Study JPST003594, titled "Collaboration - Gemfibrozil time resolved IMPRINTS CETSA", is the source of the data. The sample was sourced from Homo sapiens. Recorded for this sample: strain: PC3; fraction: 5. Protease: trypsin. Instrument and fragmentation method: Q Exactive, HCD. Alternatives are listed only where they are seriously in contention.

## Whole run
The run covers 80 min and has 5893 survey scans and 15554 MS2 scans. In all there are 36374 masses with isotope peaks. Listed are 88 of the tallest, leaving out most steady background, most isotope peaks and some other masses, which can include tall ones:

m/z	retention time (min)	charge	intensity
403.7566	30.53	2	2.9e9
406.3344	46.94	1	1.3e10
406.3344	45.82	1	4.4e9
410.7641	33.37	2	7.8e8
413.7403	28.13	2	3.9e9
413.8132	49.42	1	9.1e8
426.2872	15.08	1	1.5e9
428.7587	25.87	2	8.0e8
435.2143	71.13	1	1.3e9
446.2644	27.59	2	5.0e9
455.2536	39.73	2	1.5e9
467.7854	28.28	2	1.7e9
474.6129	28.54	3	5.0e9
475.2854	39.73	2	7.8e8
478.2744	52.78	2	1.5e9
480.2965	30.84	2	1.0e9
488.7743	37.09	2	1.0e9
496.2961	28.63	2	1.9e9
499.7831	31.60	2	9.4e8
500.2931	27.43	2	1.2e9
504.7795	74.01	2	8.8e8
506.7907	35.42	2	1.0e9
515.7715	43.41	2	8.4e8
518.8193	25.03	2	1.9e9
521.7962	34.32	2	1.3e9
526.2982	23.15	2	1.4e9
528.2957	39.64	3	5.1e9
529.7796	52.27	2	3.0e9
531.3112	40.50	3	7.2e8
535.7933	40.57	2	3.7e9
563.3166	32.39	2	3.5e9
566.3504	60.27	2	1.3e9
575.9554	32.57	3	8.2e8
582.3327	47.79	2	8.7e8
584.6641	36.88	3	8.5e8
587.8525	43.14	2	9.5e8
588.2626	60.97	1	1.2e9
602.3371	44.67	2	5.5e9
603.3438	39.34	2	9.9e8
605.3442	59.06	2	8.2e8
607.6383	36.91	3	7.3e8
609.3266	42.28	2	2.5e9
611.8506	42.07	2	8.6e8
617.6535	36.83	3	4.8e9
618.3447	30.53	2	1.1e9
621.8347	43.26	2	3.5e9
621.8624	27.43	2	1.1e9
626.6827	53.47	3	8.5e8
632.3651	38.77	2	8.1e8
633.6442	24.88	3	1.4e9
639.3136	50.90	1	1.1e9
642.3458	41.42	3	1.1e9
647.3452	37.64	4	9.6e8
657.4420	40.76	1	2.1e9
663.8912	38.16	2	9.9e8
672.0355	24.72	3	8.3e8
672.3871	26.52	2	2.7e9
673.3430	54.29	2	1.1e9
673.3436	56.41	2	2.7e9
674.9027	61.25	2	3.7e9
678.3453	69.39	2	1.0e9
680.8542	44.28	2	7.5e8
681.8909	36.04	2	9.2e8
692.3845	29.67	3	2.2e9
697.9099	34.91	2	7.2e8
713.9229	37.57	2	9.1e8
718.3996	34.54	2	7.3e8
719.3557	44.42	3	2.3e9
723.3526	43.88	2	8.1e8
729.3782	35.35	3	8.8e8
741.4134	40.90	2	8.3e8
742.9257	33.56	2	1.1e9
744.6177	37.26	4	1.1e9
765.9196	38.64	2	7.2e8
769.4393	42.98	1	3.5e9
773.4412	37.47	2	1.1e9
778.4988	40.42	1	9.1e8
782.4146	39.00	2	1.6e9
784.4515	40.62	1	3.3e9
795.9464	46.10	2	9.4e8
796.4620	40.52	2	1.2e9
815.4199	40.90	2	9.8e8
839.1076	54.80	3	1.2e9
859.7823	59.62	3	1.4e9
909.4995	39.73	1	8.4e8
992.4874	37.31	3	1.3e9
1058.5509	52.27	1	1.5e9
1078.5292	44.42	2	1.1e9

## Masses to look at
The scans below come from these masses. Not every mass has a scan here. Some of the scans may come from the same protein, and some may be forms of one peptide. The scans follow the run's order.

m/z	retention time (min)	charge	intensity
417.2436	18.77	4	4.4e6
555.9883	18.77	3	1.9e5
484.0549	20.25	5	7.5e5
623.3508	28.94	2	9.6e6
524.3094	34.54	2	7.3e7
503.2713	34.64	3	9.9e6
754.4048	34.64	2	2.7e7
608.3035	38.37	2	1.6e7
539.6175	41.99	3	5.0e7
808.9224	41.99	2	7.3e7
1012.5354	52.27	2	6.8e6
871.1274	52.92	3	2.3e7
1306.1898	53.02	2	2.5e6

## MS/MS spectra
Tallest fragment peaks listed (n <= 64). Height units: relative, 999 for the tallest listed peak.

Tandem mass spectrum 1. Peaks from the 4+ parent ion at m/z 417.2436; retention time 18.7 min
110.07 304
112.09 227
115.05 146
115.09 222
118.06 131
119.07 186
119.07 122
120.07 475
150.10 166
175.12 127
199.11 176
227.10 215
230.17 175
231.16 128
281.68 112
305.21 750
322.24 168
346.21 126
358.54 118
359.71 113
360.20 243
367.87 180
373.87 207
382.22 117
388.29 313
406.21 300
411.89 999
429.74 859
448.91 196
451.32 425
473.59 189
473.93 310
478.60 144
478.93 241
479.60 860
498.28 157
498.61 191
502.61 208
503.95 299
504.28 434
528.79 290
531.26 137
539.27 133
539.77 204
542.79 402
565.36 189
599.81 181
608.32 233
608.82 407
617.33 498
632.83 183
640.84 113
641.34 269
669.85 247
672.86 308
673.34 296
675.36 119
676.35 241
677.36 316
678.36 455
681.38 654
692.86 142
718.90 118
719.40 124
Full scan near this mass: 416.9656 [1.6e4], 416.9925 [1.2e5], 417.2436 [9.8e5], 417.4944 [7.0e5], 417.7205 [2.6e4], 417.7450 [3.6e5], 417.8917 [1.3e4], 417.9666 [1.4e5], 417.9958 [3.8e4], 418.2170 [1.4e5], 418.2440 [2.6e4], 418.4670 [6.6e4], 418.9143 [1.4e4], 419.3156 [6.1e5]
Best hit: [TMTpro]-REERPENK[TMTpro]
Estimated confidence: very likely
Could also be: none
Protein: Protein PRRC2C (PRRC2C, Q9Y520)
Interpreted peaks: imm R-NH3 = 112.09, b1^2+ = 231.16, whole tag = 305.21, b3^2+ = 360.20, b6^3+ = 367.87, b4-NH3^2+ = 429.74, y1 = 451.32, b6-NH3^2+ = 542.79, y2 = 565.36, b7-NH3^2+ = 599.81, b7^2+ = 608.32, b3 = 719.40

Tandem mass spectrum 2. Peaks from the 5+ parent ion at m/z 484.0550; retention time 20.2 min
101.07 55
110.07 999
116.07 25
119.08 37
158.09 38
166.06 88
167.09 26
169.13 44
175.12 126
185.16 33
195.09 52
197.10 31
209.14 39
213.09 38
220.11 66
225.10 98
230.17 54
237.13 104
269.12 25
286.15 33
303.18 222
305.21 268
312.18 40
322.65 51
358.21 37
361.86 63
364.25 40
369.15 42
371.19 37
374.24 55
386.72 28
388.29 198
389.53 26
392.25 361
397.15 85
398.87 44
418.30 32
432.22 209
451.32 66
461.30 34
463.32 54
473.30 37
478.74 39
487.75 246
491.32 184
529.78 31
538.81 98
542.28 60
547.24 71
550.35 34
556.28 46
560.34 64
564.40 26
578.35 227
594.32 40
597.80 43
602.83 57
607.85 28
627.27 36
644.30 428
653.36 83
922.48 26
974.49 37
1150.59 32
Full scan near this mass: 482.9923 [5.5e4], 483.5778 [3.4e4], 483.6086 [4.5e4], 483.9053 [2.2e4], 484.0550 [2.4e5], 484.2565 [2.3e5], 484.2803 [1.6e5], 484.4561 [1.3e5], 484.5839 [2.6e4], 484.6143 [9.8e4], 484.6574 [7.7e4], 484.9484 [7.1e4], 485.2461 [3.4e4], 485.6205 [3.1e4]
Best hit: [TMTpro]-SVSHGSN[Deamidated]HTQK[TMTpro]PDEQR
Estimated confidence: very likely
Could also be: none
Protein: Protein PRRC2C (PRRC2C, Q9Y520)
Interpreted peaks: imm Q = 101.07, imm H = 110.07, y1-NH3 = 158.09, internal-HG-CO = 167.09, y1 = 175.12, internal-HG = 195.09, internal-SH-CO = 197.10, internal-PD = 213.09, internal-SH = 225.10, y2-NH3 = 286.15, y2 = 303.18, whole tag = 305.21, y5^2+ = 322.65, b4^2+ = 358.21, a1 = 364.25, internal-SHGS = 369.15, b8^3+ = 371.19, b5^2+ = 386.72, b1 = 392.25, internal-HGSN[Deamidated] = 397.15, y3 = 432.22, a2 = 463.32, b2-H2O = 473.30, b7-H2O^2+ = 478.74, b7^2+ = 487.75, b2 = 491.32, y6^2+ = 538.81, y4 = 547.24, a3 = 550.35, b8^2+ = 556.28, b3-H2O = 560.34, b3 = 578.35, y7-NH3^2+ = 594.32, b9-H2O^2+ = 597.80, y7^2+ = 602.83, y5-NH3 = 627.27, y5 = 644.30, y8^2+ = 653.36, b7 = 974.49

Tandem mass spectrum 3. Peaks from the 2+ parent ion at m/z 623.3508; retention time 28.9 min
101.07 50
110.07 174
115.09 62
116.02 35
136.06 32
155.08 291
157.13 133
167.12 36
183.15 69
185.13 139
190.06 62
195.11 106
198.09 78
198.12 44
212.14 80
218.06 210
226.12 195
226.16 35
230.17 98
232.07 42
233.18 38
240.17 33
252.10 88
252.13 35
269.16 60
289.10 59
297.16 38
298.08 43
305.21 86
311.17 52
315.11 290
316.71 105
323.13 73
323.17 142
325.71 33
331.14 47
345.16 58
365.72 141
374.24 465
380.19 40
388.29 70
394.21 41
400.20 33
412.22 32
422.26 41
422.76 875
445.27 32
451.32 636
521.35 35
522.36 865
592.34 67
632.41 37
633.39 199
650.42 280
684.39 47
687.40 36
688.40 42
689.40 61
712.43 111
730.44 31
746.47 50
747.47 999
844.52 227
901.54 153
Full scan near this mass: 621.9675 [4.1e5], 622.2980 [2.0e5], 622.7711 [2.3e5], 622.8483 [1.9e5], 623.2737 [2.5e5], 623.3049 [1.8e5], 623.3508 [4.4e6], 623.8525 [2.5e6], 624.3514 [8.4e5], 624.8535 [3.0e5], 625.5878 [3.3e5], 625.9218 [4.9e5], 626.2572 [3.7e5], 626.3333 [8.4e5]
Best hit: IAC[Carbamidomethyl]GPPQAK[TMTpro]
Estimated confidence: near certain
Could also be: none
Protein: Protein PRRC2C (PRRC2C, Q9Y520)
Interpreted peaks: imm Q = 101.07, internal-GP = 155.08, a2 = 157.13, b2-H2O = 167.12, b2 = 185.13, internal-C[Carbamidomethyl]G-CO = 190.06, internal-PP = 195.11, internal-PQ-CO = 198.12, internal-C[Carbamidomethyl]G = 218.06, internal-PQ = 226.12, internal-AC[Carbamidomethyl] = 232.07, internal-GPP = 252.13, internal-AC[Carbamidomethyl]G = 289.10, internal-PQA = 297.16, whole tag = 305.21, internal-C[Carbamidomethyl]GP = 315.11, internal-PPQ = 323.17, b3 = 345.16, y4-NH3^2+ = 365.72, y4^2+ = 374.24, internal-GPPQ = 380.19, internal-PPQA = 394.21, y5^2+ = 422.76, y1 = 451.32, y2 = 522.36, y3-H2O = 632.41, y3-NH3 = 633.39, y3 = 650.42, y4-NH3 = 730.44, y4 = 747.47, y5 = 844.52, y6 = 901.54

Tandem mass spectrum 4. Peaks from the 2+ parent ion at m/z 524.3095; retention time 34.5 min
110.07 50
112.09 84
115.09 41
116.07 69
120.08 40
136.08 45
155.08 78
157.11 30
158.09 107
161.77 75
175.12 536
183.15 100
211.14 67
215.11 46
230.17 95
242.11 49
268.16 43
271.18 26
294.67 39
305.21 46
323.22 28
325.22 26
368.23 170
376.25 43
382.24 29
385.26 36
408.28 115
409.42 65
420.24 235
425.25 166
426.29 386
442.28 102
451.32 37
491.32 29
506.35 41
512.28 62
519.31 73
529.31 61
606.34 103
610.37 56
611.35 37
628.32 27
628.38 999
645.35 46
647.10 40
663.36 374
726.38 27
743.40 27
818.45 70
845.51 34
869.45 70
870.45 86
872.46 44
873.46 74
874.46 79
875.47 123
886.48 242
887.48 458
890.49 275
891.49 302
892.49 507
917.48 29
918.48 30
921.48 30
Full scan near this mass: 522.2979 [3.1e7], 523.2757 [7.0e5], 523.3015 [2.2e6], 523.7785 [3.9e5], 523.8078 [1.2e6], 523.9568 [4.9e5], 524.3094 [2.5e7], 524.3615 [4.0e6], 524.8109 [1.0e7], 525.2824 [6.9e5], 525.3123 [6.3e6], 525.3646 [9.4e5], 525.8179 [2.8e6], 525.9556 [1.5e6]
Best hit: [TMTpro]-DVSGPLR
Estimated confidence: near certain
Could also be: none
Protein: Na(+)/H(+) exchange regulatory cofactor NHE-RF2 (NHERF2, Q15599)
Interpreted peaks: imm R-NH3 = 112.09, internal-GP = 155.08, y1-H2O = 157.11, y1-NH3 = 158.09, y1 = 175.12, internal-PL-CO = 183.15, internal-PL = 211.14, internal-SGP = 242.11, internal-GPL = 268.16, y2-NH3 = 271.18, whole tag = 305.21, y3-NH3 = 368.23, y3 = 385.26, b1 = 420.24, y4-NH3 = 425.25, y4 = 442.28, a2 = 491.32, y5-NH3 = 512.28, b2 = 519.31, y5 = 529.31, b3 = 606.34, y6-H2O = 610.37, y6-NH3 = 611.35, y6 = 628.38, b4-H2O = 645.35, b4 = 663.36

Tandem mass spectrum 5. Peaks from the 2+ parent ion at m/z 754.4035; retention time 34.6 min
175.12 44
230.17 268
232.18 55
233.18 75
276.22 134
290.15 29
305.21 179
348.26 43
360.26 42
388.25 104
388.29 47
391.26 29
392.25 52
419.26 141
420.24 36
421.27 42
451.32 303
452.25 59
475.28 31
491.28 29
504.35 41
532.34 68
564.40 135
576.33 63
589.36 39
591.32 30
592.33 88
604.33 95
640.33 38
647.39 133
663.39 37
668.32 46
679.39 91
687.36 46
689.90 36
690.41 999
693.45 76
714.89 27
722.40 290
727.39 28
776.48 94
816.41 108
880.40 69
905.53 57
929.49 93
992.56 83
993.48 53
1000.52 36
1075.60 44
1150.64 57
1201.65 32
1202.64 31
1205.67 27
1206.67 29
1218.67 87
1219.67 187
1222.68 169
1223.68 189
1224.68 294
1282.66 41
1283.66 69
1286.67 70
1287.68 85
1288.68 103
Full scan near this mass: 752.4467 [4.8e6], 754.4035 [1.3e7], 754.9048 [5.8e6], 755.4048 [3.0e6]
Best hit: [TMTpro]-M[Oxidation]SEM[Oxidation]ELK[TMTpro]
Estimated confidence: very likely
Could also be: none
Protein: Protein PRRC2C (PRRC2C, Q9Y520)
Interpreted peaks: whole tag = 305.21, y1 = 451.32, b1 = 452.25, b2-CH4SO = 475.28, y2 = 564.40, b3-CH4SO = 604.33, a3 = 640.33, b3 = 668.32, y3 = 693.45, precursor-CH4SO^2+ = 722.40, y4-CH4SO = 776.48, b5-CH4SO = 880.40, y5-CH4SO = 905.53, y6-CH4SO = 992.56

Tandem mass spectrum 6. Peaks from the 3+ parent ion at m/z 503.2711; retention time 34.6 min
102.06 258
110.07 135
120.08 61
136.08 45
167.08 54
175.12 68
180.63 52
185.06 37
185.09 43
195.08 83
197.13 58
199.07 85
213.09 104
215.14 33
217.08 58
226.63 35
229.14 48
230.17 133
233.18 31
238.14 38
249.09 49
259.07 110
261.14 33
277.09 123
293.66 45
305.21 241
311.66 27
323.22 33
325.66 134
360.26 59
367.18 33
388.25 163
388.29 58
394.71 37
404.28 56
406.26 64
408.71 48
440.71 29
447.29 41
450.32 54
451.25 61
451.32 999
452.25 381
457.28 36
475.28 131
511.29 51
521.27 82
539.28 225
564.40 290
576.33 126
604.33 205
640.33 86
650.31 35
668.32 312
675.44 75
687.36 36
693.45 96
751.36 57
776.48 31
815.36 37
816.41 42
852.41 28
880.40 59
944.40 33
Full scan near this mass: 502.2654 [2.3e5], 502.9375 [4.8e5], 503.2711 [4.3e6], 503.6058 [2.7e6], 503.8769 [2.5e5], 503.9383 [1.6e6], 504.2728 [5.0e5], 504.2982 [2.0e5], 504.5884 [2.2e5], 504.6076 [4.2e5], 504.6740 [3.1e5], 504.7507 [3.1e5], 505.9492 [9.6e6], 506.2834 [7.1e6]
Same neutral mass as scan 5, at another charge and at about the same time. The peaks in common include that scan's b1, b3, y1, y2 and y3.
Best hit: [TMTpro]-M[Oxidation]SEM[Oxidation]ELK[TMTpro]
Estimated confidence: near certain
Could also be: none
Protein: Protein PRRC2C (PRRC2C, Q9Y520)
Interpreted peaks: imm E = 102.06, internal-SE-H2O = 199.07, internal-SE = 217.08, internal-EM[Oxidation]-CO = 249.09, internal-EM[Oxidation]-H2O = 259.07, internal-EM[Oxidation] = 277.09, whole tag = 305.21, y1 = 451.32, b1 = 452.25, b2-CH4SO = 475.28, a2 = 511.29, b2-H2O = 521.27, b2 = 539.28, y2 = 564.40, b3-CH4SO = 604.33, a3 = 640.33, b3-H2O = 650.31, b3 = 668.32, y3-H2O = 675.44, y3 = 693.45, b4-CH4SO = 751.36, y4-CH4SO = 776.48, b4 = 815.36, b5-CH4SO = 880.40, b5 = 944.40

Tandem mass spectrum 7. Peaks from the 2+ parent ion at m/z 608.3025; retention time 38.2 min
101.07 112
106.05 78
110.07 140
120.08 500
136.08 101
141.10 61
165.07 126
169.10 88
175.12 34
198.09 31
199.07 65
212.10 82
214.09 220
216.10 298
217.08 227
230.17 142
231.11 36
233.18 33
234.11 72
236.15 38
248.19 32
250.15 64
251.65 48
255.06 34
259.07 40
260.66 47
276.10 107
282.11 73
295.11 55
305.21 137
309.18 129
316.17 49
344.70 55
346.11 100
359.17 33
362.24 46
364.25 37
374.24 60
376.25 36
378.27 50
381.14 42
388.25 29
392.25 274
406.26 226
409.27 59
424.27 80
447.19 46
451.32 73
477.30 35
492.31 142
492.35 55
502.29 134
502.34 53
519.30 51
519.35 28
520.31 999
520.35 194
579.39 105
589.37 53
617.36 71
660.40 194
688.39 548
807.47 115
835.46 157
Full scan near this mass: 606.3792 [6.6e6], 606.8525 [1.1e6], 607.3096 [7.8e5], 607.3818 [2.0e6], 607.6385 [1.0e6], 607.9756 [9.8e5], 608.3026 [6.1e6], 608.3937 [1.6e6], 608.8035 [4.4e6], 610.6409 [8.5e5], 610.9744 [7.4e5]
Best hit: [TMTpro]-SQPAFM[Oxidation]QS
Estimated confidence: near certain
Could also be: none
Protein: Protein PRRC2C (PRRC2C, Q9Y520)
Interpreted peaks: imm Q = 101.07, y1 = 106.05, imm F = 120.08, internal-PA-CO = 141.10, internal-PA = 169.10, y2-H2O = 216.10, y2-NH3 = 217.08, y2 = 234.11, internal-M[Oxidation]Q = 276.10, internal-FM[Oxidation] = 295.11, whole tag = 305.21, internal-PAF = 316.17, a1 = 364.25, y3 = 381.14, b1 = 392.25, a2 = 492.31, b2-H2O = 502.29, b2 = 520.31, a3 = 589.37, b3 = 617.36, a4 = 660.40, b4 = 688.39, a5 = 807.47, b5 = 835.46

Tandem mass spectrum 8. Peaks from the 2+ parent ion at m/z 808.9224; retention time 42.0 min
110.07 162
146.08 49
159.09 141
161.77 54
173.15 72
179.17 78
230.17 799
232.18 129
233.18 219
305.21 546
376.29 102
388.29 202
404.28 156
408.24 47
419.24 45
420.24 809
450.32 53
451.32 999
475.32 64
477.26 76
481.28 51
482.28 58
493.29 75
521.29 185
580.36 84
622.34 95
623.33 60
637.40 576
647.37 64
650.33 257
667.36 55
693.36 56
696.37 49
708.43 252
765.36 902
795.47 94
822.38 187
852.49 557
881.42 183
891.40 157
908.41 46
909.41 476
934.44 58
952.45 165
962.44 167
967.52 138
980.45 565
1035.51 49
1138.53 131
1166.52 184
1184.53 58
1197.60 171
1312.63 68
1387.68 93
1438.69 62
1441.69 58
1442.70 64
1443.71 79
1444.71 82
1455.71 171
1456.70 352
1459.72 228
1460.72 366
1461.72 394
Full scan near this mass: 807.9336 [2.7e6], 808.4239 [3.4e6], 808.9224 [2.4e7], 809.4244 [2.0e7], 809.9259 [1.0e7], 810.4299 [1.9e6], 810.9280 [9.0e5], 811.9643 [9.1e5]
Best hit: [TMTpro]-DTEDGSAWK[TMTpro]
Estimated confidence: near certain
Could also be: none
Protein: Na(+)/H(+) exchange regulatory cofactor NHE-RF2 (NHERF2, Q15599)
Interpreted peaks: imm W = 159.09, whole tag = 305.21, b1 = 420.24, y1 = 451.32, a2 = 493.29, b2 = 521.29, a3 = 622.34, y2 = 637.40, b3 = 650.33, y3 = 708.43, b4 = 765.36, y4 = 795.47, b5 = 822.38, y5 = 852.49, a6 = 881.42, b6-H2O = 891.40, b6 = 909.41, a7 = 952.45, b7-H2O = 962.44, y6 = 967.52, b7 = 980.45, a8 = 1138.53, b8 = 1166.52, y8 = 1197.60

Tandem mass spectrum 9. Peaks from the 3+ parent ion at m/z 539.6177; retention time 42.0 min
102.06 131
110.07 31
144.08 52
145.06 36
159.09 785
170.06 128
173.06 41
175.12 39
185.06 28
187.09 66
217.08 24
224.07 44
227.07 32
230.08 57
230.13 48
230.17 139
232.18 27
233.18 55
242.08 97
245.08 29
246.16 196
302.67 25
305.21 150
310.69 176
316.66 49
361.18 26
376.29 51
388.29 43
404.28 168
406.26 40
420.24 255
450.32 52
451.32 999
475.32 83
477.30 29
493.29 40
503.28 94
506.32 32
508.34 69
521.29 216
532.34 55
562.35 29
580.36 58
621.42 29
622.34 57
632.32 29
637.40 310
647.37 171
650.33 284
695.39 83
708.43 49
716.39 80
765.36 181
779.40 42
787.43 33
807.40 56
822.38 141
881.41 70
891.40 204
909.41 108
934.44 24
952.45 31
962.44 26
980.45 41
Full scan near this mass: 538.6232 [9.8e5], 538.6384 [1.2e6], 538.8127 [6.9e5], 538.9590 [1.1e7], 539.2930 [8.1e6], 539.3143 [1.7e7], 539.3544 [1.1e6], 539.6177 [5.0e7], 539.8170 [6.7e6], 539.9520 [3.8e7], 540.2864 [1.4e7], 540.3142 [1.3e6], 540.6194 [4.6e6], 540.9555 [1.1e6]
Same neutral mass as scan 8, at another charge and at about the same time. Recurring here: that scan's b3, b4, b5, b6, b7, y1, y2 and y3.
Best hit: [TMTpro]-DTEDGSAWK[TMTpro]
Estimated confidence: near certain
Could also be: none
Protein: Na(+)/H(+) exchange regulatory cofactor NHE-RF2 (NHERF2, Q15599)
Interpreted peaks: imm E = 102.06, internal-GS = 145.06, imm W = 159.09, internal-DG = 173.06, internal-ED-CO = 217.08, internal-ED-H2O = 227.07, internal-ED = 245.08, whole tag = 305.21, y2-NH3^2+ = 310.69, b1 = 420.24, y1 = 451.32, a2 = 493.29, b2-H2O = 503.28, b2 = 521.29, a3 = 622.34, b3-H2O = 632.32, y2 = 637.40, b3 = 650.33, y3 = 708.43, b4 = 765.36, b5 = 822.38, a6 = 881.41, b6-H2O = 891.40, b6 = 909.41, a7 = 952.45, b7-H2O = 962.44, b7 = 980.45

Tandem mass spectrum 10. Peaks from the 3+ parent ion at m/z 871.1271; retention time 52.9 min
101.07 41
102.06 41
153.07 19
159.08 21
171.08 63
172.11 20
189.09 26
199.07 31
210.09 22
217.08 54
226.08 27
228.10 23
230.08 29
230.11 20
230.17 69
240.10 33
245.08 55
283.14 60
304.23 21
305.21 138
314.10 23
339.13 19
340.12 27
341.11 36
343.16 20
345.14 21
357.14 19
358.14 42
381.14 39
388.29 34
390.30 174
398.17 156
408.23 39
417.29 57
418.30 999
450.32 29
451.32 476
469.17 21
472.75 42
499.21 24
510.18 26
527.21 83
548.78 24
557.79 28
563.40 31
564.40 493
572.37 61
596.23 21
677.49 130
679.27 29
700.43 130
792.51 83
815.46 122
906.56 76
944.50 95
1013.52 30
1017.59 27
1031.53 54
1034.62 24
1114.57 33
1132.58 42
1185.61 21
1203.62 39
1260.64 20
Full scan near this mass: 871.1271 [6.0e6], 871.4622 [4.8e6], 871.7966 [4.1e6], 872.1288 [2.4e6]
Best hit: [TMTpro]-LPGQDESTAGTSEQNDILK[TMTpro]
Estimated confidence: near certain
Could also be: none
Protein: Protein PRRC2C (PRRC2C, Q9Y520)
Interpreted peaks: imm Q = 101.07, imm E = 102.06, internal-GT = 159.08, internal-ST-H2O = 171.08, internal-ST = 189.09, internal-ES-H2O = 199.07, internal-ES = 217.08, internal-ND = 230.08, internal-TAG = 230.11, internal-DE = 245.08, internal-PGQ = 283.14, whole tag = 305.21, internal-NDI = 343.16, internal-SEQ = 345.14, internal-QND = 358.14, a1 = 390.30, internal-PGQD = 398.17, b1 = 418.30, y1 = 451.32, internal-PGQDE = 527.21, y2 = 564.40, b3 = 572.37, y3 = 677.49, b4 = 700.43, y4 = 792.51, b5 = 815.46, y5 = 906.56, b6 = 944.50, b7-H2O = 1013.52, y6-NH3 = 1017.59, b7 = 1031.53, y6 = 1034.62, b8-H2O = 1114.57, b8 = 1132.58, b9-H2O = 1185.61, b9 = 1203.62, b10 = 1260.64

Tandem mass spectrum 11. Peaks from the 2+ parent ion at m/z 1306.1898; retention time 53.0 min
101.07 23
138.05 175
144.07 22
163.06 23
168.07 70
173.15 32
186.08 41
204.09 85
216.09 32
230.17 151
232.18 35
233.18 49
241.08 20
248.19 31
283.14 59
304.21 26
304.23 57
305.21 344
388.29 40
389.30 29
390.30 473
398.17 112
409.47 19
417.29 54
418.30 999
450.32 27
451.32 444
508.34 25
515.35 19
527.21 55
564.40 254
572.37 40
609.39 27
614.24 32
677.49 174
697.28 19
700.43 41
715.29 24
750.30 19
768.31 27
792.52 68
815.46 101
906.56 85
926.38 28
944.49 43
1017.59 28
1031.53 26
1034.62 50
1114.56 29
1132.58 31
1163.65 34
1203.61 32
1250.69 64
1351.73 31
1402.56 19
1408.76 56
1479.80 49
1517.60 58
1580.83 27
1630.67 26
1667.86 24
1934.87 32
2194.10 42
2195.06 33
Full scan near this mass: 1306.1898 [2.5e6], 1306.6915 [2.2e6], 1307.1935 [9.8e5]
The same neutral mass as scan 10, in a different charge state and at about the same time. The peaks in common include scan 10's b8, b9, y1, y2, y3, y4, y5 and y6.
Best hit: [TMTpro]-LPGQDESTAGTSEQNDILK[TMTpro]
Estimated confidence: near certain
Could also be: none
Protein: Protein PRRC2C (PRRC2C, Q9Y520)
Interpreted peaks: imm Q = 101.07, internal-PGQ = 283.14, whole tag = 305.21, a1 = 390.30, internal-PGQD = 398.17, b1 = 418.30, y1 = 451.32, b2 = 515.35, internal-PGQDE = 527.21, y2 = 564.40, b3 = 572.37, internal-PGQDES = 614.24, y3 = 677.49, b4 = 700.43, y4 = 792.52, b5 = 815.46, y5 = 906.56, b6 = 944.49, y6-NH3 = 1017.59, b7 = 1031.53, y6 = 1034.62, b8-H2O = 1114.56, b8 = 1132.58, y7 = 1163.65, b9 = 1203.61, y8 = 1250.69, y9 = 1351.73, y10 = 1408.76, y11 = 1479.80, y12 = 1580.83, y13 = 1667.86, b16 = 1934.87, y18 = 2194.10

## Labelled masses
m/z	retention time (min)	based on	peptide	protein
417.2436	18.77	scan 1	[TMTpro]-REERPENK[TMTpro]	PRRC2C
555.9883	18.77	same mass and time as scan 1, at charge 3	[TMTpro]-REERPENK[TMTpro]	PRRC2C
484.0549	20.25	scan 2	[TMTpro]-SVSHGSN[Deamidated]HTQK[TMTpro]PDEQR	PRRC2C
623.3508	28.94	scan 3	IAC[Carbamidomethyl]GPPQAK[TMTpro]	PRRC2C
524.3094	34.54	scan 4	[TMTpro]-DVSGPLR	NHERF2
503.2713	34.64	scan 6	[TMTpro]-M[Oxidation]SEM[Oxidation]ELK[TMTpro]	PRRC2C
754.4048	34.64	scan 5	[TMTpro]-M[Oxidation]SEM[Oxidation]ELK[TMTpro]	PRRC2C
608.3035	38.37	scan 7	[TMTpro]-SQPAFM[Oxidation]QS	PRRC2C
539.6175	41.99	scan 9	[TMTpro]-DTEDGSAWK[TMTpro]	NHERF2
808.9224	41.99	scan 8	[TMTpro]-DTEDGSAWK[TMTpro]	NHERF2
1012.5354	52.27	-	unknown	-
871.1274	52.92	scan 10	[TMTpro]-LPGQDESTAGTSEQNDILK[TMTpro]	PRRC2C
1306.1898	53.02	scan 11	[TMTpro]-LPGQDESTAGTSEQNDILK[TMTpro]	PRRC2C

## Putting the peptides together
- Scans 1, 2, 3, 5, 6, 7, 10 and 11: 6 peptides of Protein PRRC2C (PRRC2C, Q9Y520). These scans cover residues 197-215, 221-229, 924-939, 1289-1296, 2469-2476 and 2655-2661 of its 2896 residues.
- Scans 4, 8 and 9: 2 peptides of Na(+)/H(+) exchange regulatory cofactor NHE-RF2 (NHERF2, Q15599). These scans cover residues 139-145 and 283-291 of its 337 residues.